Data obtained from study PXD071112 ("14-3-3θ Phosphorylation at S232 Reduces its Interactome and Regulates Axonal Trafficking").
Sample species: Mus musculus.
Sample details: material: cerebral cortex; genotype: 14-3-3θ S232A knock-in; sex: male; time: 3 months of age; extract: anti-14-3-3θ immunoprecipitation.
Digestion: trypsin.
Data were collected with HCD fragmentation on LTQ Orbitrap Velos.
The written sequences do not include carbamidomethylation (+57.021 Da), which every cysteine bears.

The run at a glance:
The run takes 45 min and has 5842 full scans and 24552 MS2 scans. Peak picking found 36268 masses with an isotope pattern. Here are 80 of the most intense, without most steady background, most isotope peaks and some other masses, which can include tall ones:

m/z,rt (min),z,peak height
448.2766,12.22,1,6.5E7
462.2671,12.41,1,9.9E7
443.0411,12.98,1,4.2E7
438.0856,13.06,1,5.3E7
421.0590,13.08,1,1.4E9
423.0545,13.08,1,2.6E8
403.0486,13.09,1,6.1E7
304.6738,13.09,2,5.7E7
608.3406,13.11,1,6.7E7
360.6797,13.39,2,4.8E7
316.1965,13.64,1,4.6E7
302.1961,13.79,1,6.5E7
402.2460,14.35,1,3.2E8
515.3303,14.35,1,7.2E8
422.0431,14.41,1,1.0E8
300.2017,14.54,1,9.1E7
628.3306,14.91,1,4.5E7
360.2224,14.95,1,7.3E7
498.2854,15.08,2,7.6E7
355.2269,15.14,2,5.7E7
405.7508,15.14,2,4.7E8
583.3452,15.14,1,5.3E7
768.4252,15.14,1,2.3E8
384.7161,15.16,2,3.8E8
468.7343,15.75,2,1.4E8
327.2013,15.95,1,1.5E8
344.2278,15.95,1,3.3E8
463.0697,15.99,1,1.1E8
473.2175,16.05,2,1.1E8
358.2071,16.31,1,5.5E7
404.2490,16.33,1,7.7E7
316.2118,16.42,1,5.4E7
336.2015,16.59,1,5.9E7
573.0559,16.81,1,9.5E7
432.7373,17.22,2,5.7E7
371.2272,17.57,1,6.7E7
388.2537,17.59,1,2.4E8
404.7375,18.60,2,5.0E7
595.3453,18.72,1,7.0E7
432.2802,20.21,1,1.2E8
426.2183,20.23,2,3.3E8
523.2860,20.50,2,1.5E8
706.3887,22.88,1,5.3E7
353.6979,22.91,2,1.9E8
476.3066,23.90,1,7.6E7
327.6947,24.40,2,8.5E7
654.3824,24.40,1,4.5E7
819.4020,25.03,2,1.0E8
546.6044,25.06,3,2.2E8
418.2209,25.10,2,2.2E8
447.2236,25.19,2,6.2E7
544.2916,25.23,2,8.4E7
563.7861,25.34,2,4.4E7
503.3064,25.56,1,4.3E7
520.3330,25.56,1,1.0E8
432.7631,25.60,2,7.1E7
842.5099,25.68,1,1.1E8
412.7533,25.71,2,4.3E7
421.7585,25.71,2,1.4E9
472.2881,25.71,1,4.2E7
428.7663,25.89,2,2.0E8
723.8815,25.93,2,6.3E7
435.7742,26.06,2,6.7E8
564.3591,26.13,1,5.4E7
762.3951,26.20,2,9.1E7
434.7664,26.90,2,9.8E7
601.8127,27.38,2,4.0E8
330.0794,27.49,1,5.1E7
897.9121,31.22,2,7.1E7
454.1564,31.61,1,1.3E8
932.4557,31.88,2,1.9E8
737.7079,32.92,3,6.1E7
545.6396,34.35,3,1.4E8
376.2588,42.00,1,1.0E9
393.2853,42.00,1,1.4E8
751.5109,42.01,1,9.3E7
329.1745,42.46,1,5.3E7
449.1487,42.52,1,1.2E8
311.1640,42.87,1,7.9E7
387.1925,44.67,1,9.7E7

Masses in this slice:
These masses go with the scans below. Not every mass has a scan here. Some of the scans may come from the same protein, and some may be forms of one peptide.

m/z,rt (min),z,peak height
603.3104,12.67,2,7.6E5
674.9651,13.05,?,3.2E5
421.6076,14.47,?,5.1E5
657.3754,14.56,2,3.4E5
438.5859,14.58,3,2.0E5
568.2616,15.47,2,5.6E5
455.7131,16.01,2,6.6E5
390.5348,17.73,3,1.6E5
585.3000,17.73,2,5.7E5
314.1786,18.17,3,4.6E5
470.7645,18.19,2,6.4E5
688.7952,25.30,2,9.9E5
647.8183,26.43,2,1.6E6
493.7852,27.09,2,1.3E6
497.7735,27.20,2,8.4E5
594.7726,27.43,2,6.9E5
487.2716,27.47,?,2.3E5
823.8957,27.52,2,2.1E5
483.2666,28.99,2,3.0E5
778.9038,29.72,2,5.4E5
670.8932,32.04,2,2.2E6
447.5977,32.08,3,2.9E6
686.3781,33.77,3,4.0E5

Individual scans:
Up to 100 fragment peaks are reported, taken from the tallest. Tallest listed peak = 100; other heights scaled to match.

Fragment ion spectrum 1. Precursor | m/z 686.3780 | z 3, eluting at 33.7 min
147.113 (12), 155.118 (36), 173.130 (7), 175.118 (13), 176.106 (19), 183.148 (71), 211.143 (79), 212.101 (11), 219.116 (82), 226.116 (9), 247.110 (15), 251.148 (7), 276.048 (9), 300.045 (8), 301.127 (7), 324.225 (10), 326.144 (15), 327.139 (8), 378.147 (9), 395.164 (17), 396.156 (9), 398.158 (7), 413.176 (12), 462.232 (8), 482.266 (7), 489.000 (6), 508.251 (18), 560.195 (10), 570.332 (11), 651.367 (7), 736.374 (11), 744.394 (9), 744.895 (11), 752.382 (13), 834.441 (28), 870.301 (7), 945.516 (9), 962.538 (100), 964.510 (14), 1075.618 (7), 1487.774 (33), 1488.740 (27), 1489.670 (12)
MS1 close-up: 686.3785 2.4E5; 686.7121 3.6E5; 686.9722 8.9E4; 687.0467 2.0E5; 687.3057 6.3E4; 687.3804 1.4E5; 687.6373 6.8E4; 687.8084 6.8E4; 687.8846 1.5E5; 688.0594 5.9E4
Putative peptide: M(+15.99)VPIIPGGNSIPLTFSNRK (0.90)
From: HECT-type E3 ubiquitin transferase (Herc1, E9PZP8)
Ion assignments:
147.113 → y1
212.101 → int. PGG
219.116 → a2
247.110 → b2
324.225 → int. PII
326.144 → int. PGGN
413.176 → int. PGGNS
570.332 → b5
651.367 → y5
744.394 → y14^2
744.895 → y14^2 iso1
945.516 → y8-17
962.538 → y8
964.510 → b10-18
1075.618 → y9
1487.774 → y14

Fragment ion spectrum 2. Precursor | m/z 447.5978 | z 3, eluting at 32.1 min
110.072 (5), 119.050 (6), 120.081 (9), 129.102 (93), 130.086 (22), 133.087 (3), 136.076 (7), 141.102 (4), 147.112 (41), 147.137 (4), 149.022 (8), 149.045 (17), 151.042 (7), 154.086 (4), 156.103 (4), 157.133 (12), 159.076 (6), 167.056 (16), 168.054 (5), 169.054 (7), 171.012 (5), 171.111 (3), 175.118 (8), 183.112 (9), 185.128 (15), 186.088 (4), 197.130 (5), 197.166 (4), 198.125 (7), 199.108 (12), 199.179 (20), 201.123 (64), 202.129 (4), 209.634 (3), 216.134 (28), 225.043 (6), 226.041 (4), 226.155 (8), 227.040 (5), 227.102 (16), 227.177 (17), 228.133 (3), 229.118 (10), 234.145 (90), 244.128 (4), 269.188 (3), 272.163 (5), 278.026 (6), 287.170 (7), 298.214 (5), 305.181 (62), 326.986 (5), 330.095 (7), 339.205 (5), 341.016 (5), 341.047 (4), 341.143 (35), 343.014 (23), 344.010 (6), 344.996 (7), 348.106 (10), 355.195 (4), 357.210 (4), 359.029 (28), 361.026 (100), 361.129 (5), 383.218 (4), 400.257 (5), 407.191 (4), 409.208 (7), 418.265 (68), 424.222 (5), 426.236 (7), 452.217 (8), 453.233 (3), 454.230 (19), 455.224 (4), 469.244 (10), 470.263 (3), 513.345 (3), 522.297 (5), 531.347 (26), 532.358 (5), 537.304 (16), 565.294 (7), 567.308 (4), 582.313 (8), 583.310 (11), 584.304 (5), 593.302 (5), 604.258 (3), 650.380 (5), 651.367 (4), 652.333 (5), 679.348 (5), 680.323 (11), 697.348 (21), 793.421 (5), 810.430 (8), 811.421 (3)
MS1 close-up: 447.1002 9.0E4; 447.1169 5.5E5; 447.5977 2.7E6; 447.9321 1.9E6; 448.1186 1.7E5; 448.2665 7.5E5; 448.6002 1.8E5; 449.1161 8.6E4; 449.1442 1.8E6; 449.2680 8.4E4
Putative peptide: DLKPENLLLASK (0.99)
From: Calcium/calmodulin-dependent protein kinase type II subunit alpha (Camk2a, P11798) (or a close relative)
Ion assignments:
129.102 → y1-18
130.086 → y1-17
147.112 → y1
201.123 → a2
209.634 → y4^2
216.134 → y2-18
229.118 → b2
234.145 → y2
287.170 → y3-18
298.214 → int. LLA
305.181 → y3
339.205 → b3-18
341.143 → int. PEN
355.195 → int. KPE
357.210 → b3
400.257 → y4-18
418.265 → y4
454.230 → int. PENL
470.263 → int. ENLL
513.345 → y5-18
531.347 → y5
565.294 → b5-18
567.308 → int. PENLL
583.310 → b5
679.348 → b6-18
680.323 → b6-17
697.348 → b6
793.421 → b7-17
810.430 → b7

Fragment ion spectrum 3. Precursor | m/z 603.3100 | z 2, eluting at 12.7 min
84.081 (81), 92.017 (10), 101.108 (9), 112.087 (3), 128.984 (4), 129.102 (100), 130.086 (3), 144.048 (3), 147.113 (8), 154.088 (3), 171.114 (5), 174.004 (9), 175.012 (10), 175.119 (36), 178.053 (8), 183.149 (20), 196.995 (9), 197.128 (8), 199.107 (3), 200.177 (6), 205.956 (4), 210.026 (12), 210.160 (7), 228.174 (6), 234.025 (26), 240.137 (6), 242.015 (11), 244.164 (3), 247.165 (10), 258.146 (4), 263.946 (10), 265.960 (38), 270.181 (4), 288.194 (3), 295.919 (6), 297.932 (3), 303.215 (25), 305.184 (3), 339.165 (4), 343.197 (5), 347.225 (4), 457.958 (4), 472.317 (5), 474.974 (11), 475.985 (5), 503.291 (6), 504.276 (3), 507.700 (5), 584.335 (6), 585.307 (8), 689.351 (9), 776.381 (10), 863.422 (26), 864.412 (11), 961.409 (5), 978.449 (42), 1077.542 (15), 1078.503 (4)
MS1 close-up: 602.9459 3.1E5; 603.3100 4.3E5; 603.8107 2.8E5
Putative peptide: KVDSSGEAEKR (0.99)
From: HECT-type E3 ubiquitin transferase (Herc1, E9PZP8)
Ion assignments:
84.081 → immonium K-17
101.108 → a1
112.087 → immonium R-17
175.119 → y1
200.177 → a2
210.160 → b2-18
228.174 → b2
303.215 → y2
343.197 → b3
503.291 → y4
689.351 → y6
776.381 → y7
863.422 → y8
961.409 → y9-17
978.449 → y9

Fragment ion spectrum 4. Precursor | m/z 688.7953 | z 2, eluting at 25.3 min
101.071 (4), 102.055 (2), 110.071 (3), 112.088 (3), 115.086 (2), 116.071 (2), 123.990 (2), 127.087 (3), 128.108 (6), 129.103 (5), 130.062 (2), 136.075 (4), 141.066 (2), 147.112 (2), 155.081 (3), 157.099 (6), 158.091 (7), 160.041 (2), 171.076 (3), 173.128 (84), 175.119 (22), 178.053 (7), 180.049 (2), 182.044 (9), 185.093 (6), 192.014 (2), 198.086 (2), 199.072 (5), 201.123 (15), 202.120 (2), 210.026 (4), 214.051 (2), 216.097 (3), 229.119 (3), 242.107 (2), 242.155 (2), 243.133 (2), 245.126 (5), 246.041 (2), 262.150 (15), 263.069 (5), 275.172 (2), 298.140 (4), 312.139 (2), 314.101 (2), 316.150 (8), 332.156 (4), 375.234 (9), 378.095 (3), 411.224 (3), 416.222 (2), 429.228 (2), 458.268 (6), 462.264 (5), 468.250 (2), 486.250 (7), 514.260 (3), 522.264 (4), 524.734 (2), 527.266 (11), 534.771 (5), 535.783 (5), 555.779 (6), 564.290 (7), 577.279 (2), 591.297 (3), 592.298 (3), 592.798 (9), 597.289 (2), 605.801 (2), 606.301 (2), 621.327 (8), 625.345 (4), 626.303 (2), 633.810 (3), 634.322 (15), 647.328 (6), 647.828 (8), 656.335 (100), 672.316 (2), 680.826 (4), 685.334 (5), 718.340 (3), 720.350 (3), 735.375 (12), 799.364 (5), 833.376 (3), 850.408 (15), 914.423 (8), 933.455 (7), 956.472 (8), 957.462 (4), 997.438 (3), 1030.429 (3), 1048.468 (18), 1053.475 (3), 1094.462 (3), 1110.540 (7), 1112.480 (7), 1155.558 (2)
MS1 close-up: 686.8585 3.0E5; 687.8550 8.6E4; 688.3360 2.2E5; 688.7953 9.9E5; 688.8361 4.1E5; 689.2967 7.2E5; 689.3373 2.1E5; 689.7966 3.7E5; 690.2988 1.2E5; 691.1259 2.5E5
Putative peptide: SIDM(+15.99)DNYM(+15.99)LSR (0.99)
From: HECT-type E3 ubiquitin transferase (Herc1, E9PZP8)
Ion assignments:
112.088 → immonium R-17
136.075 → immonium Y
158.091 → y1-17
173.128 → a2
175.119 → y1
201.123 → b2
245.126 → y2-17
262.150 → y2
298.140 → b3-18
316.150 → b3
375.234 → y3
378.095 → int. DM(+15.99)D
458.268 → y4-64
522.264 → y4
685.334 → y5
735.375 → y6-64
850.408 → y7-64
997.438 → y8-64

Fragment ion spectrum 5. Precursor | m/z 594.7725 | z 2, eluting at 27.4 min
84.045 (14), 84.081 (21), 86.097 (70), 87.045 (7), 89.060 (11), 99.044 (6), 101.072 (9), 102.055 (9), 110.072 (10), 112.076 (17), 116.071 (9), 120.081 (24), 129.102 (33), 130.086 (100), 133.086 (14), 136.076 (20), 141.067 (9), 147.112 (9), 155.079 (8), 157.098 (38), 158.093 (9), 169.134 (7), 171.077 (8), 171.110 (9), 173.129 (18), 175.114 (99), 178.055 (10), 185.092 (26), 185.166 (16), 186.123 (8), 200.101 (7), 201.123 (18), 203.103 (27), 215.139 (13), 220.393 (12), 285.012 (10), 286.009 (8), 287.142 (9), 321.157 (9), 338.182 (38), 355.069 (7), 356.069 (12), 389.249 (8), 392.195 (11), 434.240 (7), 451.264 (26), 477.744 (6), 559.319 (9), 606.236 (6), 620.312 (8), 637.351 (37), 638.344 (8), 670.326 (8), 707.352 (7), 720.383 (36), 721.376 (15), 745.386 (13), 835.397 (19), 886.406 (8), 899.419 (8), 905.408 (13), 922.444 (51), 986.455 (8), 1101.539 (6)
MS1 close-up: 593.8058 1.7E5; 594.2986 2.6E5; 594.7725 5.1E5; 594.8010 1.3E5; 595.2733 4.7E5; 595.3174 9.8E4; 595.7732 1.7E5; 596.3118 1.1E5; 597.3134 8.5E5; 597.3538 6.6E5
Putative peptide: TTSDM(+15.99)WLYR (0.99)
From: HECT-type E3 ubiquitin transferase (Herc1, E9PZP8)
Ion assignments:
86.097 → immonium L/I
136.076 → immonium Y
158.093 → y1-17
185.092 → b2-18
203.103 → b2
321.157 → y2-17
338.182 → y2
434.240 → y3-17
451.264 → y3
620.312 → y4-17
637.351 → y4
720.383 → y5-64
899.419 → y6
922.444 → y7-64
986.455 → y7

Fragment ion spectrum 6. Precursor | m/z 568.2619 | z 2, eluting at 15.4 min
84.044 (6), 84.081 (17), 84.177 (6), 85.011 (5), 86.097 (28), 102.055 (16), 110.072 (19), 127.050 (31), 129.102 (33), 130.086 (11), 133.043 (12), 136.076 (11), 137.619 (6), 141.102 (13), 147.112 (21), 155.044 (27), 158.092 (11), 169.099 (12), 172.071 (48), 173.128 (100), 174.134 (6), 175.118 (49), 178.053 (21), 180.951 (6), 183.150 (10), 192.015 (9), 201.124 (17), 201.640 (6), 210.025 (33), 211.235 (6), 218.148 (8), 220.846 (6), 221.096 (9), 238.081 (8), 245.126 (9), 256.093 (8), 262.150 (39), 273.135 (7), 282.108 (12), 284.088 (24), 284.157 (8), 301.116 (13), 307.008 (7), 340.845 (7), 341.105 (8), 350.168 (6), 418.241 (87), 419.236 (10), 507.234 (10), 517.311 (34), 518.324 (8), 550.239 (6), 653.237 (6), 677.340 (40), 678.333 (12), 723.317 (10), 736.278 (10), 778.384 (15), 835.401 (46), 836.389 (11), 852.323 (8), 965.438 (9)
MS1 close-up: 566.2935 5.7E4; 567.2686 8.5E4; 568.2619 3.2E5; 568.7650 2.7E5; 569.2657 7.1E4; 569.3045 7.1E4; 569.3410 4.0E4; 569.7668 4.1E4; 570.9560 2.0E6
Putative peptide: GNEGTCVGVSR (0.99)
From: HECT-type E3 ubiquitin transferase (Herc1, E9PZP8)
Ion assignments:
84.044 → immonium E-18
102.055 → immonium E
133.043 → immonium C(cam)
155.044 → b2-17
158.092 → y1-17
172.071 → b2
175.118 → y1
245.126 → y2-17
262.150 → y2
284.088 → b3-17
301.116 → b3
341.105 → b4-17
418.241 → y4
517.311 → y5
677.340 → y6
778.384 → y7
835.401 → y8

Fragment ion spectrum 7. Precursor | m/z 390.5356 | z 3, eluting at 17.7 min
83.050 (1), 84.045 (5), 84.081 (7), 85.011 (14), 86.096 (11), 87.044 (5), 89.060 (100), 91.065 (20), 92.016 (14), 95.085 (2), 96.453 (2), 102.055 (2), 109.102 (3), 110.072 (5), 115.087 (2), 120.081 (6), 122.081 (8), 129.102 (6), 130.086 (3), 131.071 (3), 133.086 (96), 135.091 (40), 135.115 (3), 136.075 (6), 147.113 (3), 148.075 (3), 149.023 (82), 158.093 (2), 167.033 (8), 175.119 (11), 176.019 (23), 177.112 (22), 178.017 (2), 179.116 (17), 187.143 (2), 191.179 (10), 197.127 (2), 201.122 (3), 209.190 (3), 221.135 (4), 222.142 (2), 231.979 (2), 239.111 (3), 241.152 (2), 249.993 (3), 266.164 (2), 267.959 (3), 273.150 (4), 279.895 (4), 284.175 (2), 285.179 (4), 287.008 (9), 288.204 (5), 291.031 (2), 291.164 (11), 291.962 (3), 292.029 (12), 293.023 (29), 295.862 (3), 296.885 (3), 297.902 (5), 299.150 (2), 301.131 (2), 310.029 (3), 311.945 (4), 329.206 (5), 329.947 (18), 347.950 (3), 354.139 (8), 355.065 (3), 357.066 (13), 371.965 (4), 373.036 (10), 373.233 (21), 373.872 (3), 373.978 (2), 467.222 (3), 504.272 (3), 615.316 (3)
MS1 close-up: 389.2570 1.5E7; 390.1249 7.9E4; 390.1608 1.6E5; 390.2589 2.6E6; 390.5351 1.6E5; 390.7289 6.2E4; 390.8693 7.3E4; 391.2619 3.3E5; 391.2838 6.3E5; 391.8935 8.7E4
Putative peptide: THDIAQSEIR (0.90)
From: HECT-type E3 ubiquitin transferase (Herc1, E9PZP8)
Ion assignments:
84.045 → immonium E-18
86.096 → immonium L/I
102.055 → immonium E
110.072 → immonium H
158.093 → y1-17
175.119 → y1
239.111 → b2
288.204 → y2
354.139 → b3
467.222 → b4
504.272 → y4
615.316 → y5-17

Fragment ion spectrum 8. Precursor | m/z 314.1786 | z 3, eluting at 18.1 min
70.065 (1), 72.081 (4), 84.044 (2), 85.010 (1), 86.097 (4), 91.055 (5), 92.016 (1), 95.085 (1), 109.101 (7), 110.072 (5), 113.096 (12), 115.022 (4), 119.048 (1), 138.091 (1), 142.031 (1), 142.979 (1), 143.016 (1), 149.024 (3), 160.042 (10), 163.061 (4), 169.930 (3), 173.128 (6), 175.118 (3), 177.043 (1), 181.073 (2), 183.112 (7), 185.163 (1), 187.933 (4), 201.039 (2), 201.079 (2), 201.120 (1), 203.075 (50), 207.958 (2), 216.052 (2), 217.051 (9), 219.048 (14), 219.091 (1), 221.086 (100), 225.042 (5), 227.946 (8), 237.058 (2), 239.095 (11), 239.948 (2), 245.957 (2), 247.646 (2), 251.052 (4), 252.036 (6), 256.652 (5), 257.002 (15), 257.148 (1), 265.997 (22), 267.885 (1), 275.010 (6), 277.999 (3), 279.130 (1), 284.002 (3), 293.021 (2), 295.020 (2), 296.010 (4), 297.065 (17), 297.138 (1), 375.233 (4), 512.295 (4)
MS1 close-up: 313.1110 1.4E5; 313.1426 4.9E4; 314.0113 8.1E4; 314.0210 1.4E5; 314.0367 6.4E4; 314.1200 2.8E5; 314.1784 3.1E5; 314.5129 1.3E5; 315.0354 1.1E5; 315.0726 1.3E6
Putative peptide: EVSIHTVR (0.85)
From: HECT-type E3 ubiquitin transferase (Herc1, E9PZP8)
Ion assignments:
72.081 → immonium V
84.044 → immonium E-18
86.097 → immonium L/I
110.072 → immonium H
175.118 → y1
201.120 → a2
247.646 → y4-18^2
256.652 → y4^2
375.233 → y3
512.295 → y4

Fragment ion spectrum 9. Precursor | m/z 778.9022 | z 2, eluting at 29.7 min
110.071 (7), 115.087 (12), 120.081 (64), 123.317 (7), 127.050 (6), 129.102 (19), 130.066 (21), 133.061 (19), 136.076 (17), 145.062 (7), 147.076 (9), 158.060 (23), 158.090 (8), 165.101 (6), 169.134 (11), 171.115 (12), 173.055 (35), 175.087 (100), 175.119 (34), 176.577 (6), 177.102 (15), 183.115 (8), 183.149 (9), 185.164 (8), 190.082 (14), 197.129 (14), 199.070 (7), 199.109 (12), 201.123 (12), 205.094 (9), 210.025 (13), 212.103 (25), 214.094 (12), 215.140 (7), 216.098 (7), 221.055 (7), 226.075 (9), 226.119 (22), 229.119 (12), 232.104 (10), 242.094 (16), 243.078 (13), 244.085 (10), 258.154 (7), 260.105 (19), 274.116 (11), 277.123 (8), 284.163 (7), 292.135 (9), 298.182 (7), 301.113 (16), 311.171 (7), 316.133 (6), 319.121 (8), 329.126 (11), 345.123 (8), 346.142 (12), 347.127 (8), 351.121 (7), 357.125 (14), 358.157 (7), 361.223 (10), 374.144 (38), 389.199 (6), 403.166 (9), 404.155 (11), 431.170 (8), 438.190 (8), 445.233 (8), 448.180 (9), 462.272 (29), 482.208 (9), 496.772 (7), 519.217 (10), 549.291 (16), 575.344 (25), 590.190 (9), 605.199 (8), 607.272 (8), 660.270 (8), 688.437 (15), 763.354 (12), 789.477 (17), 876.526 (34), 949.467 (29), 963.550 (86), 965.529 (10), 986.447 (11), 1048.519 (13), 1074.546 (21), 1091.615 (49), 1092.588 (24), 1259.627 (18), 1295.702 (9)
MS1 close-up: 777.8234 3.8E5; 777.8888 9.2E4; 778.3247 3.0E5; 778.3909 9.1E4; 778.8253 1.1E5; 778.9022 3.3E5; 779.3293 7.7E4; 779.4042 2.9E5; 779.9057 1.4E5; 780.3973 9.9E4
Putative peptide: SSSGFQSSTLLTSVR (0.99)
From: HECT-type E3 ubiquitin transferase (Herc1, E9PZP8)
Ion assignments:
120.081 → immonium F
147.076 → a2
158.090 → y1-17
175.119 → y1
301.113 → b4-18
319.121 → b4
361.223 → y3
445.233 → y4-17
448.180 → b5-18
462.272 → y4
575.344 → y5
688.437 → y6
789.477 → y7
876.526 → y8
963.550 → y9
1091.615 → y10
1295.702 → y12

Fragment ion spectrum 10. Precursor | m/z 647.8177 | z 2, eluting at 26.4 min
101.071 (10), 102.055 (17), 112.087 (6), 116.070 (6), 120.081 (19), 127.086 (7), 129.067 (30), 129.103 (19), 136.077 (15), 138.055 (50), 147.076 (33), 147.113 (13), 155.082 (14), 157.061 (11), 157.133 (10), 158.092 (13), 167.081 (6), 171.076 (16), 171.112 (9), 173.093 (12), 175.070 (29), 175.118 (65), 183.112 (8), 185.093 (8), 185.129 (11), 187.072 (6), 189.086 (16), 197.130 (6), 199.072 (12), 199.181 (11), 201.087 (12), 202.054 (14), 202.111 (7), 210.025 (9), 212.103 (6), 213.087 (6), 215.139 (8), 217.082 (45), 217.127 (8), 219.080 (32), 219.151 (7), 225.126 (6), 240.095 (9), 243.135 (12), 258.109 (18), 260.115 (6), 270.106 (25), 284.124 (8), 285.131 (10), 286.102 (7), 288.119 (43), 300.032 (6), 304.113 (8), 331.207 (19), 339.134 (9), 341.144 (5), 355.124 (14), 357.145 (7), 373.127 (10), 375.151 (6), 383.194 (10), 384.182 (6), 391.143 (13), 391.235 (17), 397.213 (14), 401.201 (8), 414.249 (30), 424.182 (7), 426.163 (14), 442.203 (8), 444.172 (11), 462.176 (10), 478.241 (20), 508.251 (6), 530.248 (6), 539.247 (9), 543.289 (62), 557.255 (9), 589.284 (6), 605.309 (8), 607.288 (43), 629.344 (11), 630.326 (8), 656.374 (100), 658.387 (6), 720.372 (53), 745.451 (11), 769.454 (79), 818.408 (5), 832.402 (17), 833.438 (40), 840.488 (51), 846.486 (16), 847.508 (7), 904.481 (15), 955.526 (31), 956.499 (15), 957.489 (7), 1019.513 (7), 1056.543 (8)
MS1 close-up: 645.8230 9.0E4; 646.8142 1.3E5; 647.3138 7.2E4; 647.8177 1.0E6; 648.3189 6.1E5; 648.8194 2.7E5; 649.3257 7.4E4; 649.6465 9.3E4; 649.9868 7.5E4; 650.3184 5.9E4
Putative peptide: SSTDALIEM(+15.99)GVR (0.99)
From: HECT-type E3 ubiquitin transferase (Herc1, E9PZP8)
Ion assignments:
102.055 → immonium E
112.087 → immonium R-17
147.076 → a2
157.061 → b2-18
158.092 → y1-17
175.070 → b2
175.118 → y1
258.109 → b3-18
270.106 → int. TDA-18
286.102 → int. STD-18
288.119 → int. TDA
304.113 → int. STD
331.207 → y3
373.127 → b4-18
375.151 → int. STDA
391.143 → b4
401.201 → int. TDAL
444.172 → b5-18
462.176 → b5
478.241 → y4
543.289 → y5-64
557.255 → b6-18
607.288 → y5
720.372 → y6
769.454 → y7-64
833.438 → y7
840.488 → y8-64
904.481 → y8
1019.513 → y9

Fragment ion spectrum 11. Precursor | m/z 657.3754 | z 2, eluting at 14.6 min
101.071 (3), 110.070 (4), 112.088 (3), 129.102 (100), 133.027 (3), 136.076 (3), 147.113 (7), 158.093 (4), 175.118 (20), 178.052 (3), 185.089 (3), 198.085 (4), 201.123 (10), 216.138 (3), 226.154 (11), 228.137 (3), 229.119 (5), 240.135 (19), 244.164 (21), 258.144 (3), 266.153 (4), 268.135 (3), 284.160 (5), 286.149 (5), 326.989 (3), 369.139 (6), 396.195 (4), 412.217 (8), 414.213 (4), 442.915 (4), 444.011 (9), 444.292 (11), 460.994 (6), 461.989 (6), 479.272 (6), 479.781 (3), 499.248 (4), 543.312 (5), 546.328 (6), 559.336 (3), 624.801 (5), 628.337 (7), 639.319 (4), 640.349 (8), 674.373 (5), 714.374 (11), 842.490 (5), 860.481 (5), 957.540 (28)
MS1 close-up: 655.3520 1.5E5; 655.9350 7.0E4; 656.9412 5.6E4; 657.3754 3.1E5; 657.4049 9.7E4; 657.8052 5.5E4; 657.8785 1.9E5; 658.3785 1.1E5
Putative peptide: VEKPSVQSSKPK (0.95)
From: Microtubule-associated protein 6 (Map6, Q7TSJ2)
Ion assignments:
101.071 → immonium Q
129.102 → y1-18
147.113 → y1
201.123 → a2
226.154 → y2-18
229.119 → b2
244.164 → y2
266.153 → int. PSV-18
284.160 → int. PSV
412.217 → int. PSVQ
479.272 → y9^2
499.248 → int. PSVQS
543.312 → y10^2
546.328 → y5
674.373 → y6
860.481 → y8
957.540 → y9

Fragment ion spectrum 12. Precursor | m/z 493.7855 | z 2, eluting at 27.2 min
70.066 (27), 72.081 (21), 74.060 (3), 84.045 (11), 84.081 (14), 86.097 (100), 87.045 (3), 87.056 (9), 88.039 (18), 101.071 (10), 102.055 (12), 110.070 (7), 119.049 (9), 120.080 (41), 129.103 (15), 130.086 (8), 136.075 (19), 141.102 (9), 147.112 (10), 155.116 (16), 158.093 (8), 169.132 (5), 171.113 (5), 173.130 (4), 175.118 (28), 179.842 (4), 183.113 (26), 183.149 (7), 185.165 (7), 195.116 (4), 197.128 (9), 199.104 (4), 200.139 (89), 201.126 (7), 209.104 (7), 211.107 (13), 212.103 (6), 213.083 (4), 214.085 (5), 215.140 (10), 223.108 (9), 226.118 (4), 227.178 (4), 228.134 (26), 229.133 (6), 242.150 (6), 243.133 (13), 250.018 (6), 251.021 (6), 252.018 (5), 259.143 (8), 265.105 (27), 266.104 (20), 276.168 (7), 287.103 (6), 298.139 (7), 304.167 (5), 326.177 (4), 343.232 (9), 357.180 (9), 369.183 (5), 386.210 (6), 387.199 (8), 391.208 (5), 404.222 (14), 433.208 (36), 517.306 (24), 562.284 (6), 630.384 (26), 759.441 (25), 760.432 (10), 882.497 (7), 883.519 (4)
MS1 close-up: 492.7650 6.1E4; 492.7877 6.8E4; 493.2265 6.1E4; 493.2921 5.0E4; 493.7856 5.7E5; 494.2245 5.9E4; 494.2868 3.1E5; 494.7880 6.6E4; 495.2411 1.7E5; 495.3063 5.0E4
Putative peptide: NLELIQTR (0.99)
From: HECT-type E3 ubiquitin transferase (Herc1, E9PZP8)
Ion assignments:
74.060 → immonium T
84.045 → immonium E-18
86.097 → immonium L/I
87.056 → a1
101.071 → immonium Q
102.055 → immonium E
158.093 → y1-17
175.118 → y1
200.139 → a2
211.107 → b2-17
215.140 → int. LE-28
228.134 → b2
242.150 → int. IQ
243.133 → int. LE
259.143 → y2-17
276.168 → y2
357.180 → b3
386.210 → y3-18
387.199 → y3-17
404.222 → y3
517.306 → y4
630.384 → y5
759.441 → y6

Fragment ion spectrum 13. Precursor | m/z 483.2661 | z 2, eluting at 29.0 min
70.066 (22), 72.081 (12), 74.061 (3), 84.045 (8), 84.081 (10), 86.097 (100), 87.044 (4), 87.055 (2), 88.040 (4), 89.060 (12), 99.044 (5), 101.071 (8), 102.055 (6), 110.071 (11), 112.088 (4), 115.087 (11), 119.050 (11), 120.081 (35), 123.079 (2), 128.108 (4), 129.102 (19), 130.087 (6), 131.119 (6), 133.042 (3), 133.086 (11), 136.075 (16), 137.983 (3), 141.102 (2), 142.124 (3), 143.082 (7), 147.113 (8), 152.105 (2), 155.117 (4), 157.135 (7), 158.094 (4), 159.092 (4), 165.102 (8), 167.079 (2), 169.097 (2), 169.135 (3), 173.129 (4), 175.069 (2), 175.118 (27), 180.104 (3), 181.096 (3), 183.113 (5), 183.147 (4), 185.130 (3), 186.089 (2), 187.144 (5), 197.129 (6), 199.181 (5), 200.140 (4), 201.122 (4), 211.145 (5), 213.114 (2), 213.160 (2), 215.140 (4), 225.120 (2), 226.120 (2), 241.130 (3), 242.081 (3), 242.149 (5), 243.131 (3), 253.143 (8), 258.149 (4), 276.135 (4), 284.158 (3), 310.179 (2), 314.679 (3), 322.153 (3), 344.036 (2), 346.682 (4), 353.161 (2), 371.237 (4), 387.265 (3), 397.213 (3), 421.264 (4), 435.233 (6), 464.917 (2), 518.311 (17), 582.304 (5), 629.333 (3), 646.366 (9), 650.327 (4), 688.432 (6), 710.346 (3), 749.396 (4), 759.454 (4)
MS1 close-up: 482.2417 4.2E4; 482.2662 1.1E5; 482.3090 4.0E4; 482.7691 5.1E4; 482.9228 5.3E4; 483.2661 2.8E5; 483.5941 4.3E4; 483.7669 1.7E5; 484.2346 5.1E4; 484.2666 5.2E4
Putative peptide: AALQFLM(+15.99)R (0.95)
From: HECT-type E3 ubiquitin transferase (Herc1, E9PZP8)
Ion assignments:
84.045 → immonium Q-17
86.097 → immonium L/I
101.071 → immonium Q
112.088 → immonium R-17
115.087 → a2
120.081 → immonium F
143.082 → b2
158.094 → y1-17
175.118 → y1
322.153 → y2
371.237 → y3-64
435.233 → y3
582.304 → y4
646.366 → y5-64

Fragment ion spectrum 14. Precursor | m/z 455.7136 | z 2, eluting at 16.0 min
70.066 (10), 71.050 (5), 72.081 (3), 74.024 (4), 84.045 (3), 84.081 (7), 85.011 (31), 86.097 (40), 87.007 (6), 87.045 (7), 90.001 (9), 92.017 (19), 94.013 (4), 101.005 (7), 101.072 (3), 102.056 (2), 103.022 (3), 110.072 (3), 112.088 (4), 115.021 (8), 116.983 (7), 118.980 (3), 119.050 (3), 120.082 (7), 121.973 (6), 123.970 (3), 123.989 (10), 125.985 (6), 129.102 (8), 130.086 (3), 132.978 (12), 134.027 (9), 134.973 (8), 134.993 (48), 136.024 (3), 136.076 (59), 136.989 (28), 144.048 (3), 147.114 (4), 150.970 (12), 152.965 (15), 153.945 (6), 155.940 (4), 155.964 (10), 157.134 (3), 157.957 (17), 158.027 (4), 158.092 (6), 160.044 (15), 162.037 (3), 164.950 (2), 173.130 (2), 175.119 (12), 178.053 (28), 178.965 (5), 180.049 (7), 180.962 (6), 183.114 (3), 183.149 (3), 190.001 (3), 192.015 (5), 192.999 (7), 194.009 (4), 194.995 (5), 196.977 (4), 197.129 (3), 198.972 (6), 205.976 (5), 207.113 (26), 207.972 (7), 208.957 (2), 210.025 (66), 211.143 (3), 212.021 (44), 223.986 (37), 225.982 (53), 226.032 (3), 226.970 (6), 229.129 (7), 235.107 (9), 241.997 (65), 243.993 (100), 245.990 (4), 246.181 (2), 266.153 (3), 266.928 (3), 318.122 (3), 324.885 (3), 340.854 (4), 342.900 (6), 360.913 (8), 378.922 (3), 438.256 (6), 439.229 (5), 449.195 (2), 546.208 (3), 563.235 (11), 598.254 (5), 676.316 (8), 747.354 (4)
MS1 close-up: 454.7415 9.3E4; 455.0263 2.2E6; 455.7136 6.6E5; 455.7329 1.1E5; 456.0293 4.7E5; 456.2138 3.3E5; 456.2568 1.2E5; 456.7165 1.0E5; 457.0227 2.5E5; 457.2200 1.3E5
Putative peptide: YAINNCR (0.98)
From: HECT-type E3 ubiquitin transferase (Herc1, E9PZP8)
Ion assignments:
86.097 → immonium L/I
112.088 → immonium R-17
136.076 → immonium Y
158.092 → y1-17
175.119 → y1
207.113 → a2
235.107 → b2
318.122 → y2-17
449.195 → y3
546.208 → y4-17
563.235 → y4
676.316 → y5
747.354 → y6

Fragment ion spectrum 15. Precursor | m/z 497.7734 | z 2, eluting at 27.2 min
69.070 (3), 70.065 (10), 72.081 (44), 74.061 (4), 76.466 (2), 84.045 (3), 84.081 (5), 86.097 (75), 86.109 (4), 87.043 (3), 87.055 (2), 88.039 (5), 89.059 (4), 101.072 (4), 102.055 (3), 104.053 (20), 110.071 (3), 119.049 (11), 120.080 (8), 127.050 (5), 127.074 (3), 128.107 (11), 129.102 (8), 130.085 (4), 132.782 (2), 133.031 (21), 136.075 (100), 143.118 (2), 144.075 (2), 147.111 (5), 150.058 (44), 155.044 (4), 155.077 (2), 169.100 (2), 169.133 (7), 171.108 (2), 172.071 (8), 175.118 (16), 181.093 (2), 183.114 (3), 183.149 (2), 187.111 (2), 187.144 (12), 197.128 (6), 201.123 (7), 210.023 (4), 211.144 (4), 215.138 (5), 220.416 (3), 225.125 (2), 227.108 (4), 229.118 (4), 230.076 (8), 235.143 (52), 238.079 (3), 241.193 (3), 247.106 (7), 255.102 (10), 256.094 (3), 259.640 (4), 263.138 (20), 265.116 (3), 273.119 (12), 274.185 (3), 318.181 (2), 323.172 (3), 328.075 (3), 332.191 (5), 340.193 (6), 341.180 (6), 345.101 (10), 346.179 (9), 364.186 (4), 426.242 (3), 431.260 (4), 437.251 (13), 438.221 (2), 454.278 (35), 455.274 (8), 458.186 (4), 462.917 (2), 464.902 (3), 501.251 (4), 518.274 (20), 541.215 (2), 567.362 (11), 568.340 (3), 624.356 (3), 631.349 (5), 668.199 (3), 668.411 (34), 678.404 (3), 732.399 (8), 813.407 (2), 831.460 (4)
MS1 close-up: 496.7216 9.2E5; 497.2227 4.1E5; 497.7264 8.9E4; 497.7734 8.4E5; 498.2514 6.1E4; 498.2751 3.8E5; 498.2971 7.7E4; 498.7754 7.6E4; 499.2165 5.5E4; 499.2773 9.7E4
Putative peptide: VYTLPM(+15.99)VR (0.95)
From: HECT-type E3 ubiquitin transferase (Herc1, E9PZP8)
Ion assignments:
70.065 → immonium P
72.081 → immonium V
74.061 → immonium T
86.097 → immonium L/I
104.053 → immonium M
136.075 → immonium Y
175.118 → y1
183.149 → int. LP-28
187.144 → int. TL-28
197.128 → int. TL-18
211.144 → int. LP
215.138 → int. TL
235.143 → a2
247.106 → int. YT-18
259.640 → y4^2
263.138 → b2
265.116 → int. YT
274.185 → y2
346.179 → b3-18
364.186 → b3
454.278 → y4-64
501.251 → y4-17
518.274 → y4
567.362 → y5-64
631.349 → y5
732.399 → y6

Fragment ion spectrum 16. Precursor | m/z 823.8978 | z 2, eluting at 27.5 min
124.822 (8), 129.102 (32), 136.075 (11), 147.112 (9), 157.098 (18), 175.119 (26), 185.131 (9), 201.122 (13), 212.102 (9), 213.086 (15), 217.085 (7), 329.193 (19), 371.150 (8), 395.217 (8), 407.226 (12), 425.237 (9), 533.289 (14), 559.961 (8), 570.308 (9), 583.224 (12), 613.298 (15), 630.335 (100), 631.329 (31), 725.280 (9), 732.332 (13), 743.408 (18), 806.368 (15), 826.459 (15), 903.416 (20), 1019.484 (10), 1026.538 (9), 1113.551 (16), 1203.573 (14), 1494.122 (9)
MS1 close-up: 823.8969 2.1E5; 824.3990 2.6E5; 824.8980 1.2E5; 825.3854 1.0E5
Putative peptide: GVTPDSAEM(+15.99)LPPNFR (0.80)
From: Liprin-alpha-3 (Ppfia3, P60469), if the peptide is right
Ion assignments:
129.102 → a2
157.098 → b2
175.119 → y1
201.122 → int. VT
212.102 → int. PN
213.086 → int. PD
533.289 → y4
613.298 → y5-17
630.335 → y5
743.408 → y6
826.459 → y7-64
1019.484 → y8
1026.538 → y9-64

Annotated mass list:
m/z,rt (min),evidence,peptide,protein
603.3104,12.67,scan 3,KVDSSGEAEKR,Herc1
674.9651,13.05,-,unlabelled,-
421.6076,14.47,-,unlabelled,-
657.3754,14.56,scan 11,VEKPSVQSSKPK,Map6
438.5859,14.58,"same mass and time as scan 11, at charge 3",VEKPSVQSSKPK,Map6
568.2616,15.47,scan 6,GNEGTCVGVSR,Herc1
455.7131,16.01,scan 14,YAINNCR,Herc1
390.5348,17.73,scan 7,THDIAQSEIR,Herc1
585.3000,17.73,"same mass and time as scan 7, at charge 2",THDIAQSEIR,Herc1
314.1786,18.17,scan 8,EVSIHTVR,Herc1
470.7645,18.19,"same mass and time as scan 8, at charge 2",EVSIHTVR,Herc1
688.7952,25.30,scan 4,SIDM(+15.99)DNYM(+15.99)LSR,Herc1
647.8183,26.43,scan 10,SSTDALIEM(+15.99)GVR,Herc1
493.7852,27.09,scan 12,NLELIQTR,Herc1
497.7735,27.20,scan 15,VYTLPM(+15.99)VR,Herc1
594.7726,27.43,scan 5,TTSDM(+15.99)WLYR,Herc1
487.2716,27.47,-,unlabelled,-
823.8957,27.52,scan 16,GVTPDSAEM(+15.99)LPPNFR (uncertain),"Ppfia3, if the peptide is right"
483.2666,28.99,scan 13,AALQFLM(+15.99)R,Herc1
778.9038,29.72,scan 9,SSSGFQSSTLLTSVR,Herc1
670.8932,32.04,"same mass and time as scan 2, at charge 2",DLKPENLLLASK,Camk2a (or a close relative)
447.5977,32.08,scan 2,DLKPENLLLASK,Camk2a (or a close relative)
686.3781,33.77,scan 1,M(+15.99)VPIIPGGNSIPLTFSNRK,Herc1

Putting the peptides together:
- Scans 1, 3, 4, 5, 6, 7, 8, 9, 10, 12, 13, 14 and 15: 13 peptides of HECT-type E3 ubiquitin transferase (Herc1, E9PZP8). These scans cover residues 152-163, 1312-1319, 1664-1678, 1876-1886, 2082-2092, 2102-2110, 2493-2502, 2559-2566, 4389-4396, 4449-4456, 4661-4679 and 4830-4847 of its 4859 residues.